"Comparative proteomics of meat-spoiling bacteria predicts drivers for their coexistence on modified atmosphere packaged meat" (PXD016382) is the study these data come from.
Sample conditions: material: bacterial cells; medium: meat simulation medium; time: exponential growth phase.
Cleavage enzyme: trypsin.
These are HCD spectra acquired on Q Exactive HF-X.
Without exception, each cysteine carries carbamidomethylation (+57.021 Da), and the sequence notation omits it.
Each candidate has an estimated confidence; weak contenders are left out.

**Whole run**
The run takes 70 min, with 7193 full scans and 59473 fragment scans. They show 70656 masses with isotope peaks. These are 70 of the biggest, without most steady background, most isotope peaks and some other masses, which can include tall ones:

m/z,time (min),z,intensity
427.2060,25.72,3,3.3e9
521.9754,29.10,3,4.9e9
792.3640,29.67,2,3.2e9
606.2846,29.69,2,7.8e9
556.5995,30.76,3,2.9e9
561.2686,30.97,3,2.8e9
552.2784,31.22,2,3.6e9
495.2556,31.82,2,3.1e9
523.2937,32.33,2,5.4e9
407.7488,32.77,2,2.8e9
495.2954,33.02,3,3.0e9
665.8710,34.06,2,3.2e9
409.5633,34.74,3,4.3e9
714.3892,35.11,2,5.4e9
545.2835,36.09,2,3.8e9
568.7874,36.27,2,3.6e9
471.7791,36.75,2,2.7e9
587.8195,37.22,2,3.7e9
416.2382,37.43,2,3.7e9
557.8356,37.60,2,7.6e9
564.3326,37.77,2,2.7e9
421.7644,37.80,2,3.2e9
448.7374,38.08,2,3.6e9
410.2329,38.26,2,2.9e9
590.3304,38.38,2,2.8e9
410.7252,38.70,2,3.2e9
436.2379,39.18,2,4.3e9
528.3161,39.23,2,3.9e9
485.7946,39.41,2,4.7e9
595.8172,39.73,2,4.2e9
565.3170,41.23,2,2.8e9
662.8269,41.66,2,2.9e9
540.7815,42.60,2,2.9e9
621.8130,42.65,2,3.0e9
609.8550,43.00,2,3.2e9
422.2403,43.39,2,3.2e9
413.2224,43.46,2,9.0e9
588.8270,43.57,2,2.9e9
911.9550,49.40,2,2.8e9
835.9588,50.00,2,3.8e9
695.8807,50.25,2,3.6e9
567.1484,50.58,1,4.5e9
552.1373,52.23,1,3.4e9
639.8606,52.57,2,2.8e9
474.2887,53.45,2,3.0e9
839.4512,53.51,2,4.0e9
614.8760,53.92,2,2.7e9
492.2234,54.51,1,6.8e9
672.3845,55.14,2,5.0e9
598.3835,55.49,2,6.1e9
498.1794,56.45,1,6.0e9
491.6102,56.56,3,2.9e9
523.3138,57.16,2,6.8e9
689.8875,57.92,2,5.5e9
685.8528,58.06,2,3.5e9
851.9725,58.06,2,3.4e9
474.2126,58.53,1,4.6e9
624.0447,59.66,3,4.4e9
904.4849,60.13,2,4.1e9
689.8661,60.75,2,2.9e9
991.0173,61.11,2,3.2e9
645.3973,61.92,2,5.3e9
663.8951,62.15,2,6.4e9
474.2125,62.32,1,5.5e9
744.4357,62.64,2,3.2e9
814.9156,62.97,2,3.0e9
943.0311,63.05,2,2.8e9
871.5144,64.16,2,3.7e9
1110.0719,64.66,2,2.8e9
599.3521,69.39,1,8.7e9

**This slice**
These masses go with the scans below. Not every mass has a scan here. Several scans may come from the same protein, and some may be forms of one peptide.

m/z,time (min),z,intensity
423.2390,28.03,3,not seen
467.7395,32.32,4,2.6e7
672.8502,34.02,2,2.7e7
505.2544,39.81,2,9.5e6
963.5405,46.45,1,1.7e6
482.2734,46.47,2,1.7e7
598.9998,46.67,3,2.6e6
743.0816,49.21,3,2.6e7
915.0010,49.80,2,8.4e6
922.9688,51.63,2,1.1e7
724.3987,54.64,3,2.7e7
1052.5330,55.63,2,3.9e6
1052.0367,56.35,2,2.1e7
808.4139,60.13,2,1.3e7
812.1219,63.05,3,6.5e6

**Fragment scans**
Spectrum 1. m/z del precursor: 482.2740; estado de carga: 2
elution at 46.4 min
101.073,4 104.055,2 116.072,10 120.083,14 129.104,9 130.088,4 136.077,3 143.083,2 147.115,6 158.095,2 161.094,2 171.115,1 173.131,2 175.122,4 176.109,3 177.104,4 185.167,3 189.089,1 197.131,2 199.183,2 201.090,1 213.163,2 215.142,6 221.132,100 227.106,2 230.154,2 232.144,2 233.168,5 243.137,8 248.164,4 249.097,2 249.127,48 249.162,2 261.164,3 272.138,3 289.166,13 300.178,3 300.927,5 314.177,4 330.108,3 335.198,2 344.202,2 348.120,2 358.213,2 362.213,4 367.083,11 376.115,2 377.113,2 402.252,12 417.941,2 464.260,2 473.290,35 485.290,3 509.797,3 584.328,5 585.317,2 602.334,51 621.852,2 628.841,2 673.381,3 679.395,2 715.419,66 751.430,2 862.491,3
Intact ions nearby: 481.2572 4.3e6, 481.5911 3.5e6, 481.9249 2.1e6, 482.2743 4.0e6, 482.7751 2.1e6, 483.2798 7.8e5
Assigned peaks:
175.122 y1 +R
232.144 y2 +G
289.166 y3 +G
402.252 y4 +L
473.290 y5 +A
602.334 y6 +E
715.419 y7 +I
358.213 y7^2
862.491 y8 +F
249.127 b2 +TF
362.213 b3 +I
158.095 y1-17
272.138 y3-17
584.328 y6-18
344.202 b3-18
221.132 a2
171.115 int(LG)
201.090 int(EA)
215.142 int(IE-28)
233.168 int(FI-28)
243.137 int(IE)
261.164 int(FI)
314.177 int(IEA)
120.083 imm(F)
Best match: TFIEALGGR
ID confidence: secure, 99%
Source protein: Phosphomannomutase/phosphoglucomutase (CKN69_08500, A0A7Z8CZ05)

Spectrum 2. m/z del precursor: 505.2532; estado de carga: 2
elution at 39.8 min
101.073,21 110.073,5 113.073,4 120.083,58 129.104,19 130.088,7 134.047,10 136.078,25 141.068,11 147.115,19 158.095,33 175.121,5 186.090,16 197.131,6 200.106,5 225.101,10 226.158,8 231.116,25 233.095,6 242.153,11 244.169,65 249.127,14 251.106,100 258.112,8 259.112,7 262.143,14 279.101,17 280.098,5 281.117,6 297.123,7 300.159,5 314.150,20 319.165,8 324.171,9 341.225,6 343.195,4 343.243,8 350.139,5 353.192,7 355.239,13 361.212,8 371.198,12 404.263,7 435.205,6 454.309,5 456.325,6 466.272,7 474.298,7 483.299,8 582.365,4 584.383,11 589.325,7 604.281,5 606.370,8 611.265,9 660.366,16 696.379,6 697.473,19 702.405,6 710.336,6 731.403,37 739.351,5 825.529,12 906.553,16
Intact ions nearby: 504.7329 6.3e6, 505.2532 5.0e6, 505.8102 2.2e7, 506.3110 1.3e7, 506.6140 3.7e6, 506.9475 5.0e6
Assigned peaks:
147.115 y1 +K
262.143 y2 +D
361.212 y3 +V
474.298 y4 +L
589.325 y5 +D
660.366 y6 +A
731.403 y7 +A
279.101 b2 +DY
350.139 b3 +A
129.104 y1-18
130.088 y1-17
251.106 a2
258.112 int(AAD)
300.159 int(ADL)
371.198 int(AADL)
136.078 imm(Y)
Best match: DYAADLVDK
ID confidence: secure, 99%
Source protein: Phosphomannomutase/phosphoglucomutase (CKN69_08500, A0A7Z8CZ05)
Probably co-isolated: NAQIQLVPK (2+), giving b2 186.090, y2 244.169, b3 314.150, y4 456.325, y5 584.383, y6 697.473, y7 825.529

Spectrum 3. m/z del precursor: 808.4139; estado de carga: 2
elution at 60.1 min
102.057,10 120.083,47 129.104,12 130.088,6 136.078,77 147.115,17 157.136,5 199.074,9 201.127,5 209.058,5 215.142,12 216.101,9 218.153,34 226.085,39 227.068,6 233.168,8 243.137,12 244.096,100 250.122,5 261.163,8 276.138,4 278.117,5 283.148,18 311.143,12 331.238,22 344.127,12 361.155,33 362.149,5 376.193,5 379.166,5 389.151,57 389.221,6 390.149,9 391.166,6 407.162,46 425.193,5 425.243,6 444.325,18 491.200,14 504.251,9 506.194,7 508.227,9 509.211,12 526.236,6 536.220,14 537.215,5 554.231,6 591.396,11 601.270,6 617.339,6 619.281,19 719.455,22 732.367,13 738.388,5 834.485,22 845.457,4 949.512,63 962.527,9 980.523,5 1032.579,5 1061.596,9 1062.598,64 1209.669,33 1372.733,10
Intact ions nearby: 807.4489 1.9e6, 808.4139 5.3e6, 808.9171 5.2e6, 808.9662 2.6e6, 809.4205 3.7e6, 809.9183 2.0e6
Assigned peaks:
147.115 y1 +K
218.153 y2 +A
331.238 y3 +I
444.325 y4 +L
591.396 y5 +F
719.455 y7 +GA
834.485 y8 +D
949.512 y9 +D
1062.598 y10 +L
1209.669 y11 +F
1372.733 y12 +Y
244.096 b2 +EN
407.162 b3 +Y
554.231 b4 +F
129.104 y1-18
130.088 y1-17
201.127 y2-17
226.085 b2-18
227.068 b2-17
389.151 b3-18
536.220 b4-18
102.057 a1
216.101 a2
379.166 a3
526.236 a4
233.168 int(FL-28)
250.122 int(NY-28)
261.163 int(FL)
276.138 int(GAF)
278.117 int(NY)
283.148 int(YF-28)
311.143 int(YF)
376.193 int(FLD)
389.221 int(GAFL)
391.166 int(DGAF)
120.083 imm(F)
136.078 imm(Y)
Best match: ENYFLDDGAFLIAK
ID confidence: secure, 99%
Source protein: Phosphomannomutase/phosphoglucomutase (CKN69_08500, A0A7Z8CZ05)

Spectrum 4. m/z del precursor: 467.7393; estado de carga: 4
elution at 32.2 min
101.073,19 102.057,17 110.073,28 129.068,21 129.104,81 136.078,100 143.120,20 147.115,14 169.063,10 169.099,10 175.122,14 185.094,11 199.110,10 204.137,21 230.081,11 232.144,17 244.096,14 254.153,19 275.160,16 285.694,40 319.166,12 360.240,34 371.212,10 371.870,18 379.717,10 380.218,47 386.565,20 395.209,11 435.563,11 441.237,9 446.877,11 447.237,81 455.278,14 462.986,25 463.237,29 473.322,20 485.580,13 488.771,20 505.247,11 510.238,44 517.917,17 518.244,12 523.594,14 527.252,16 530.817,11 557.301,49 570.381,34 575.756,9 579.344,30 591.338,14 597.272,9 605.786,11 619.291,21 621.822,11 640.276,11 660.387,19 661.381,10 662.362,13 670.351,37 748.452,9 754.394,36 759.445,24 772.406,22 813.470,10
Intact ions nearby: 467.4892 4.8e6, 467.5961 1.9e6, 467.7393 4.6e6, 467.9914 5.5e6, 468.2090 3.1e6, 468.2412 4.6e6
Assigned peaks:
175.122 y1 +R
232.144 y2 +G
360.240 y3 +K
473.322 y4 +L
570.381 y5 +P
285.694 y5^2
813.470 y7 +NE
488.771 y8^2 +Y
557.301 y9^2 +H
371.870 y9^3
621.822 y10^2 +E
670.351 y11^2 +P
447.237 y11^3
485.580 y12^3 +D
523.594 y13^3 +N
169.063 b2-17
395.209 b4-18
510.238 b5-18
575.756 b10-18^2
640.276 b11-18^2
101.073 a1
462.986 precursor-18^4
463.237 precursor-17^4
230.081 int(ND)
244.096 int(NE)
102.057 imm(E)
110.073 imm(H)
136.078 imm(Y)
Best match: QGINDPEHYNEPLKGR via the M+1 peak
ID confidence: secure, 99%
Source protein: Phosphomannomutase/phosphoglucomutase (CKN69_08500, A0A7Z8CZ05)

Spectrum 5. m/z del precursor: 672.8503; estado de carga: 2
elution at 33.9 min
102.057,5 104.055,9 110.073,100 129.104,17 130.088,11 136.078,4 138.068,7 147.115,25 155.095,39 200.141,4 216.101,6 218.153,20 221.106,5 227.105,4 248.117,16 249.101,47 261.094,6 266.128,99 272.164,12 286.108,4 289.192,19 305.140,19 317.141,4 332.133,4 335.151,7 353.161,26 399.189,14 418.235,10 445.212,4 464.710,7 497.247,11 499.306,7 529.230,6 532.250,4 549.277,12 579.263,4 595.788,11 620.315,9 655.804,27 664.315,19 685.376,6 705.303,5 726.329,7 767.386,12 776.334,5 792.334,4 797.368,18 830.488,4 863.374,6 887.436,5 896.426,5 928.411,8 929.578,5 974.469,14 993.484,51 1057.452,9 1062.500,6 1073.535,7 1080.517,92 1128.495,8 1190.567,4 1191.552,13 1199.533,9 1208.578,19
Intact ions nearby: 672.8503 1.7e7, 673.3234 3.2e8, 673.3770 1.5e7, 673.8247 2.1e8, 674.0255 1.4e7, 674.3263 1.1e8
Assigned peaks:
499.306 y4
685.376 y6 +GE
887.436 y8 +SD
974.469 y9 +S
1073.535 y10 +V
272.164 b3 +SAI
102.057 imm(E)
Best match: SAIVSSDGEPINR
ID confidence: probable, 90%
Source protein: Phosphomannomutase/phosphoglucomutase (CKN69_08500, A0A7Z8CZ05)
Probably co-isolated: HQSPEFAMEAAK (2+), giving y1 147.115, y2 218.153, b2 266.128, y3 289.192, b3 353.161, y4 418.235, y5 549.277, b5 579.263, y6 620.315, b6 726.329, y7 767.386, b7 797.368, y8 896.426, b8 928.411, y9 993.484, b9 1057.452, y10 1080.517, b10 1128.495, b11 1199.533, y11 1208.578

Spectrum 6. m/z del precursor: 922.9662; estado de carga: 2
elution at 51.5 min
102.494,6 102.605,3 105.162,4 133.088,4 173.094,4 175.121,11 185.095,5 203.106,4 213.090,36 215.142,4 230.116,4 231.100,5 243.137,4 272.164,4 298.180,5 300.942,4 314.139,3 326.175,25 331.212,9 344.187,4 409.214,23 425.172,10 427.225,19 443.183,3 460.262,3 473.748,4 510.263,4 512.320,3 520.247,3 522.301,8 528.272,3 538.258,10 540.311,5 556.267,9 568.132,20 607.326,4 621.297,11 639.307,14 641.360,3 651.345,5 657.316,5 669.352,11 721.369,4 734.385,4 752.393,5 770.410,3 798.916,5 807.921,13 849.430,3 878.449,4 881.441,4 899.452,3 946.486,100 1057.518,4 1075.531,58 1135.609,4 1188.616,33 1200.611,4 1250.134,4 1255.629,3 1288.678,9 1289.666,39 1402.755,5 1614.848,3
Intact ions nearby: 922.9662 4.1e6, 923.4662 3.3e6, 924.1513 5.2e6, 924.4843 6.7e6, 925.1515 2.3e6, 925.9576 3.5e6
Assigned peaks:
175.121 y1 +R
331.212 y3 +GV
460.262 y4 +E
607.326 y5 +F
721.369 y6 +N
849.430 y7 +Q
946.486 y8 +P
473.748 y8^2
1075.531 y9 +E
1188.616 y10 +I
1289.666 y11 +T
1402.755 y12 +L
1614.848 y14 +PD
807.921 y14^2
231.100 b2 +ET
443.183 b4 +PD
556.267 b5 +L
657.316 b6 +T
770.410 b7 +I
899.452 b8 +E
1057.518 y9-18
798.916 y14-18^2
213.090 b2-18
425.172 b4-18
538.258 b5-18
639.307 b6-18
752.393 b7-18
881.441 b8-18
203.106 a2
528.272 a5
215.142 int(LT)
243.137 int(IE)
314.139 int(TPD)
326.175 int(PDL)
344.187 int(TIE)
427.225 int(TPDL)
540.311 int(PDLTI)
669.352 int(PDLTIE)
Best match: ETPDLTIEPQNFEGVR
ID confidence: secure, 99%
Source protein: Phosphomannomutase/phosphoglucomutase (CKN69_08500, A0A7Z8CZ05)

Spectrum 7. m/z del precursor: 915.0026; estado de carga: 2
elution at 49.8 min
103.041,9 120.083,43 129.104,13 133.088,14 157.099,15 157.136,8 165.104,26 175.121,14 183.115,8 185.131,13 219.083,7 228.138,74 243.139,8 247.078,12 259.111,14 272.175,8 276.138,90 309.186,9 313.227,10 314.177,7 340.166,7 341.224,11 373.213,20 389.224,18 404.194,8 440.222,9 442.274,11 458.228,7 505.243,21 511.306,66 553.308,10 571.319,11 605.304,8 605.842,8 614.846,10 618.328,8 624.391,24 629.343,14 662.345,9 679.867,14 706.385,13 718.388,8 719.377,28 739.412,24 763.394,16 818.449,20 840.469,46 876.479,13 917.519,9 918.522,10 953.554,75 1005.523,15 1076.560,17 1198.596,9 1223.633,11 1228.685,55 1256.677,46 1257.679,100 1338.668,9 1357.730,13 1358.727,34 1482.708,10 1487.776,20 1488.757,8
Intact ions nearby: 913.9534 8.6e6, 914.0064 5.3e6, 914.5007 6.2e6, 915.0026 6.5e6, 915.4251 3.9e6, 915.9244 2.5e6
Assigned peaks:
175.121 y1 +R
404.194 y3 +ND
505.243 y4 +T
618.328 y5 +L
719.377 y6 +T
818.449 y7 +V
917.519 y8 +V
1256.677 y11 +PNQ
1357.730 y12 +T
157.099 b2 +GV
228.138 b3 +A
341.224 b4 +L
571.319 b6 +ET
876.479 y16-18^2
553.308 b6-18
129.104 a2
313.227 a4
314.177 int(ALE)
340.166 int(PNQ)
918.522 y8+i
1257.679 y11+i
1358.727 y12+i
Best match: GVALETPNQVVTLTNDR via the M+2 peak
ID confidence: probable, 90%
Other candidates: GVALETPN[Deamidated]QVVTLTNDR via the M+1 peak, outside chance, 5%
Source protein: Phosphomannomutase/phosphoglucomutase (CKN69_08500, A0A7Z8CZ05)

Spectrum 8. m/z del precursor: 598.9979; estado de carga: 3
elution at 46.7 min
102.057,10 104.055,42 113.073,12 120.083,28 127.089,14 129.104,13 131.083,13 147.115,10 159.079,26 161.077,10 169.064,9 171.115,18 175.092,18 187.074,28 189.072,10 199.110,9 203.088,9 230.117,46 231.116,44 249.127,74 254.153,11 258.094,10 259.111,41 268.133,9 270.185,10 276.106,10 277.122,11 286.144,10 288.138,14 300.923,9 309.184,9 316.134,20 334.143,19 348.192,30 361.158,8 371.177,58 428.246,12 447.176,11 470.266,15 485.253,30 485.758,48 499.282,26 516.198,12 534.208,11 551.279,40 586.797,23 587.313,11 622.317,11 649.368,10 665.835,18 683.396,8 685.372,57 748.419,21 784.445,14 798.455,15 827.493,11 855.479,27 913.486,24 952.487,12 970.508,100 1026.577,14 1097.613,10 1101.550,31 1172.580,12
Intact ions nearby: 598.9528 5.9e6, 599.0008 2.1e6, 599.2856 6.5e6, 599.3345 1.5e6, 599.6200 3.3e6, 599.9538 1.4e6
Assigned peaks:
147.115 y1 +K
683.396 y7
784.445 y8 +T
913.486 y9 +E
1026.577 y10 +I
1097.613 y11 +A
649.368 y13^2 +SL
748.419 y15^2 +PT
499.282 y15^3
187.074 b2 +EG
129.104 y1-18
169.064 b2-18
102.057 a1
159.079 a2
Best match: EGIPTSLAIETSGHAALK
ID confidence: probable, 90%
Source protein: Phosphomannomutase/phosphoglucomutase (CKN69_08500, A0A7Z8CZ05)

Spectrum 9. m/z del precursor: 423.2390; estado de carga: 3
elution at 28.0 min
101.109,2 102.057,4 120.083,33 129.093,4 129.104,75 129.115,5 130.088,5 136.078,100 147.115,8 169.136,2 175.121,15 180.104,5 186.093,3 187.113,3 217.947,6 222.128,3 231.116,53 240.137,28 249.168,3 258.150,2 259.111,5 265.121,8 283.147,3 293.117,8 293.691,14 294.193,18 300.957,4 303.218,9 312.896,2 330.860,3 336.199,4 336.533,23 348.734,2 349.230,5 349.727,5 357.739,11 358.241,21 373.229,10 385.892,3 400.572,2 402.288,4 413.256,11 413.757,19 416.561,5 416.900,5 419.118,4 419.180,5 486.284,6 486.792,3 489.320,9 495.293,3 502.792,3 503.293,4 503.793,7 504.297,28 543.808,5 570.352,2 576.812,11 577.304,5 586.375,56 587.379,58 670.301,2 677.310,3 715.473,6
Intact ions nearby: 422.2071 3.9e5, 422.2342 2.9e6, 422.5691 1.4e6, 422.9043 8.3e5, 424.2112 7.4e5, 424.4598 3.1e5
Assigned peaks: none
Best match: unassigned

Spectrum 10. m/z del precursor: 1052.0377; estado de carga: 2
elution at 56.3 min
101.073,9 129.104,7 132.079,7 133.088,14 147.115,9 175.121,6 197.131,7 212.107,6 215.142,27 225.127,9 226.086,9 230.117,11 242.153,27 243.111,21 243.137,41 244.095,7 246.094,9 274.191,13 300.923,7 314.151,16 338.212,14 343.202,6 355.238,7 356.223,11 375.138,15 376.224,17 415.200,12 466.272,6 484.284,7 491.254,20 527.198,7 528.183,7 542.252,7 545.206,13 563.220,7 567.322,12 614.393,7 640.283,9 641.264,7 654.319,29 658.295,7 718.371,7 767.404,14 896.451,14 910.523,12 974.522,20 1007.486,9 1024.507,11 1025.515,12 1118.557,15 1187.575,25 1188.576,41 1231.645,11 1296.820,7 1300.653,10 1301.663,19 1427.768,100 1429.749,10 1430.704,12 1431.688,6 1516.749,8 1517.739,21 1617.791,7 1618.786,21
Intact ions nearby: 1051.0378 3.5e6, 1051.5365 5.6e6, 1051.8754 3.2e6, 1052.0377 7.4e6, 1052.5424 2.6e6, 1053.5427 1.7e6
Assigned peaks:
175.121 y1 +R
274.191 y2 +V
1118.557 y10
1231.645 y11 +L
1427.768 y13 +PV
246.094 b2 +MN
375.138 b3 +E
563.220 b5 +ST
545.206 b5-18
658.295 b6-18
101.073 imm(Q)
Best match: MNESTIPVLTELQNGSDVR
ID confidence: probable, 90%
Source protein: Phosphomannomutase/phosphoglucomutase (CKN69_08500, A0A7Z8CZ05)

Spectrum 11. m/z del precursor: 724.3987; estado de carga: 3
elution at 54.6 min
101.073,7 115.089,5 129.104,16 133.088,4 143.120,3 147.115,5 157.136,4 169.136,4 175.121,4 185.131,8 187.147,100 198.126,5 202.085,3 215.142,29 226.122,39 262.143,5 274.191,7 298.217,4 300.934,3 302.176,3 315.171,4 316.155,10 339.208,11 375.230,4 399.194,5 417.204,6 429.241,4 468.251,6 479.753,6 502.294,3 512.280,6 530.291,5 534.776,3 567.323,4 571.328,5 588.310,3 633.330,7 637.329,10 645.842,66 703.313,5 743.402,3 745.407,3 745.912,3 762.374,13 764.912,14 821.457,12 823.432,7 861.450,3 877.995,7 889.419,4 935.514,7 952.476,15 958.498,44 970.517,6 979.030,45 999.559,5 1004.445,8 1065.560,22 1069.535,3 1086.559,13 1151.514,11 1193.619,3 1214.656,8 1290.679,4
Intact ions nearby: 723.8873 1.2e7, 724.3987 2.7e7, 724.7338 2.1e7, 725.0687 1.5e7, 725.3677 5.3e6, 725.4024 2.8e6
Assigned peaks:
175.121 y1 +R
274.191 y2 +V
633.330 y5 +TEE
762.374 y6 +E
861.450 y7 +V
958.498 y8 +P
479.753 y8^2
1086.559 y9 +Q
1214.656 y10 +K
764.912 y13^2 +SNL
821.457 y14^2 +I
877.995 y15^2 +L
935.514 y16^2 +D
979.030 y17^2 +S
215.142 b2 +TL
302.176 b3 +S
417.204 b4 +D
530.291 b5 +L
1069.535 y9-17
534.776 y9-18^2
970.517 y17-17^2
399.194 b4-18
512.280 b5-18
187.147 a2
502.294 a5
198.126 int(QP-28)
202.085 int(SN)
226.122 int(QP)
315.171 int(ISN)
316.155 int(LSD)
429.241 int(LSDL)
101.073 imm(Q)
Best match: TLSDLISNLKQPVETEEVR
ID confidence: secure, 99%
Source protein: Phosphomannomutase/phosphoglucomutase (CKN69_08500, A0A7Z8CZ05)
Probably co-isolated: GVPQIEVSFDIDK (2+), giving y1 147.115, y2 262.143, y3 375.230, y5 637.329, y7 823.432, y8 952.476, y9 1065.560, y10 1193.619, y11 1290.679

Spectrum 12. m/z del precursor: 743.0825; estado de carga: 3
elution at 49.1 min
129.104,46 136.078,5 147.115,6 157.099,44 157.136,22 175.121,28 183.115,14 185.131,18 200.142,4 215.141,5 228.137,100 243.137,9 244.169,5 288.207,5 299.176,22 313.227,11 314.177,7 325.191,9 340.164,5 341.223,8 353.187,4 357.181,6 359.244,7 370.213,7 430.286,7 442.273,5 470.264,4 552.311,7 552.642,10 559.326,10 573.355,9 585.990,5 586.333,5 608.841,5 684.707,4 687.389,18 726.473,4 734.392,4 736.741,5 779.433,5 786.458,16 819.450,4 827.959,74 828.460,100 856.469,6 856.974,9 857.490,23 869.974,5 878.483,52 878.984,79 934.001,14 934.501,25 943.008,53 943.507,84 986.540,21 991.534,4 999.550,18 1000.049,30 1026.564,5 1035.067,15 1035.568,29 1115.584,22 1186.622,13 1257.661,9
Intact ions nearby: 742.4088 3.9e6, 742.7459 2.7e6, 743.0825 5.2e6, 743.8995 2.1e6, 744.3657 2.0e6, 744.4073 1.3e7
Assigned peaks:
175.121 y1 +R
573.355 y4 +RIE
608.841 y10^2
779.433 y13^2 +NQV
827.959 y14^2 +P
878.483 y15^2 +T
943.008 y16^2 +E
999.550 y17^2 +L
1035.067 y18^2 +A
157.099 b2 +GV
228.137 b3 +A
341.223 b4 +L
470.264 b5 +E
819.450 y14-17^2
869.974 y15-17^2
934.001 y16-18^2
934.501 y16-17^2
1026.564 y18-17^2
991.534 b10-18
129.104 a2
200.142 a3
313.227 a4
442.273 a5
736.741 precursor-17^3
157.136 int(AL-28)
185.131 int(AL)
215.141 int(TL)
243.137 int(LE)
314.177 int(ALE)
340.164 int(PNQ)
828.460 y14^2+i
878.984 y15^2+i
943.507 y16^2+i
1000.049 y17^2+i
1035.568 y18^2+i
Best match: GVALETPNQVVTLTNDRIER via the M+2 peak
ID confidence: probable, 90%
Source protein: Phosphomannomutase/phosphoglucomutase (CKN69_08500, A0A7Z8CZ05)

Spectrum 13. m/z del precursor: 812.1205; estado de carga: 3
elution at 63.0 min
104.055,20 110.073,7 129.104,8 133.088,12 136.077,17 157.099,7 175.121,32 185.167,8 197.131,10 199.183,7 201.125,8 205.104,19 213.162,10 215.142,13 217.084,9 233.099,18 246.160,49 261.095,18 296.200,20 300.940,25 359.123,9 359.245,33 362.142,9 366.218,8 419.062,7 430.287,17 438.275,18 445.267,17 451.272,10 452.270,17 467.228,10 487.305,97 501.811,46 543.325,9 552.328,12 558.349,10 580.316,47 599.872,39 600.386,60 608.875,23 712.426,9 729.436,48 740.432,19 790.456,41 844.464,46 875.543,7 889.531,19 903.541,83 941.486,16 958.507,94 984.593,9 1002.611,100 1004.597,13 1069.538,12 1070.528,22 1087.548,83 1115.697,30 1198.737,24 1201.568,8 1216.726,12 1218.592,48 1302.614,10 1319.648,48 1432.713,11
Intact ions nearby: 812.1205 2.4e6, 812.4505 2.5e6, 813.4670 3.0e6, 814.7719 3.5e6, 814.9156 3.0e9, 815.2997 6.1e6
Assigned peaks:
175.121 y1 +R
246.160 y2 +A
359.245 y3 +I
430.287 y4 +A
487.305 y5 +G
600.386 y6 +L
729.436 y7 +E
844.464 y8 +D
958.507 y9 +N
1087.548 y10 +E
1218.592 y11 +M
1319.648 y12 +T
1432.713 y13 +L
201.125 b2 +LS
451.272 b4 +LH
580.316 b5 +E
790.456 b7 +PL
903.541 b8 +L
452.270 b8^2
1002.611 b9 +V
501.811 b9^2
1115.697 b10 +L
558.349 b10^2
608.875 b11^2 +T
941.486 y9-17
1069.538 y10-18
1070.528 y10-17
1201.568 y11-17
1302.614 y12-17
296.200 b3-18
984.593 b9-18
1198.737 b11-18
599.872 b11-18^2
875.543 a8
185.167 int(LV-28)
197.131 int(LT-18)
205.104 int(TM-28)
213.162 int(LV)
215.142 int(LT)
233.099 int(TM)
261.095 int(ME)
359.123 int(END)
362.142 int(TME)
467.228 int(SLHE)
104.055 imm(M)
110.073 imm(H)
Best match: LSLHEPLLVLTMENDELGAIAR
ID confidence: secure, 99%
Source protein: Phosphomannomutase/phosphoglucomutase (CKN69_08500, A0A7Z8CZ05)

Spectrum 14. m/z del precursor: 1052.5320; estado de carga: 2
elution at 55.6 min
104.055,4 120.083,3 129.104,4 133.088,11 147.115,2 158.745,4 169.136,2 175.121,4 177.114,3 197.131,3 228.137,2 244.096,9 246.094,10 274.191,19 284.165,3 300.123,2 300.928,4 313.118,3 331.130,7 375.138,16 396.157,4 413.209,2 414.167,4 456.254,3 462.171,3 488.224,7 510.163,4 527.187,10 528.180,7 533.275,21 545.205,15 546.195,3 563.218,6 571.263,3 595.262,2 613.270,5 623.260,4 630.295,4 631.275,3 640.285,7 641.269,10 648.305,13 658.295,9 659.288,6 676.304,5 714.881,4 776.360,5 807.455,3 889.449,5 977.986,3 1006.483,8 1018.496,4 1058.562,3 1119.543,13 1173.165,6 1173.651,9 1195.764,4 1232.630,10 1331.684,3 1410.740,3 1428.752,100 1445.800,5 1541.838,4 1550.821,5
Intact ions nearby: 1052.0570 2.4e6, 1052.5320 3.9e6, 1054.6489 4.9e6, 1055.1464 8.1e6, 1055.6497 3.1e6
Against scan 10, this peptide measures about 0.99 Da heavier. Shared peaks include scan 10's b2, b3, b5, y1 and y2. Moved by the same mass: scan 10's y10 to 1119.543, y11 to 1232.630, y13 to 1428.752.
Assigned peaks:
175.121 y1 +R
274.191 y2 +V
533.275 y5 +GSD
648.305 y6 +N[Deamidated]
776.360 y7 +Q
889.449 y8 +L
1018.496 y9 +E
1119.543 y10 +T
1232.630 y11 +L
1428.752 y13 +PV
714.881 y13^2
1541.838 y14 +I
246.094 b2 +MN
375.138 b3 +E
462.171 b4 +S
563.218 b5 +T
676.304 b6 +I
630.295 y6-18
631.275 y6-17
1410.740 y13-18
545.205 b5-18
546.195 b5-17
658.295 b6-18
169.136 int(PV-28)
197.131 int(PV)
244.096 int(NE)
313.118 int(NES-18)
331.130 int(NES)
104.055 imm(M)
Best match: MNESTIPVLTELQN[Deamidated]GSDVR
ID confidence: secure, 99%
Source protein: Phosphomannomutase/phosphoglucomutase (CKN69_08500, A0A7Z8CZ05)

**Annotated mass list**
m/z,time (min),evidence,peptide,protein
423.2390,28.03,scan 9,unknown,-
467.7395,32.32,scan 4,QGINDPEHYNEPLKGR via the M+1 peak,Phosphomannomutase/phosphoglucomutase (A0A7Z8CZ05)
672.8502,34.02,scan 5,SAIVSSDGEPINR,Phosphomannomutase/phosphoglucomutase (A0A7Z8CZ05)
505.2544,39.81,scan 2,DYAADLVDK,Phosphomannomutase/phosphoglucomutase (A0A7Z8CZ05)
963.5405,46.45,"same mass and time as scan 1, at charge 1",TFIEALGGR,Phosphomannomutase/phosphoglucomutase (A0A7Z8CZ05)
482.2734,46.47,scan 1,TFIEALGGR,Phosphomannomutase/phosphoglucomutase (A0A7Z8CZ05)
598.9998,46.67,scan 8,EGIPTSLAIETSGHAALK,Phosphomannomutase/phosphoglucomutase (A0A7Z8CZ05)
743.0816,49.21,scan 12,GVALETPNQVVTLTNDRIER via the M+2 peak,Phosphomannomutase/phosphoglucomutase (A0A7Z8CZ05)
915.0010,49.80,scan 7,GVALETPNQVVTLTNDR via the M+2 peak,Phosphomannomutase/phosphoglucomutase (A0A7Z8CZ05)
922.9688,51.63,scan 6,ETPDLTIEPQNFEGVR,Phosphomannomutase/phosphoglucomutase (A0A7Z8CZ05)
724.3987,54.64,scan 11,TLSDLISNLKQPVETEEVR,Phosphomannomutase/phosphoglucomutase (A0A7Z8CZ05)
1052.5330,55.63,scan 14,MNESTIPVLTELQN[Deamidated]GSDVR,Phosphomannomutase/phosphoglucomutase (A0A7Z8CZ05)
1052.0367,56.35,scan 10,MNESTIPVLTELQNGSDVR,Phosphomannomutase/phosphoglucomutase (A0A7Z8CZ05)
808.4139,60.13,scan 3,ENYFLDDGAFLIAK,Phosphomannomutase/phosphoglucomutase (A0A7Z8CZ05)
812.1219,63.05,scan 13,LSLHEPLLVLTMENDELGAIAR,Phosphomannomutase/phosphoglucomutase (A0A7Z8CZ05)

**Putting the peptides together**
- Scans 1, 2, 3, 4, 5, 6, 7, 8, 10, 11, 12, 13 and 14: 12 peptides of Phosphomannomutase/phosphoglucomutase (CKN69_08500, A0A7Z8CZ05). These scans cover residues 1-39, 176-184, 187-202, 278-290, 322-330, 351-382, 396-414, 439-454 and 470-491 of its 511 residues.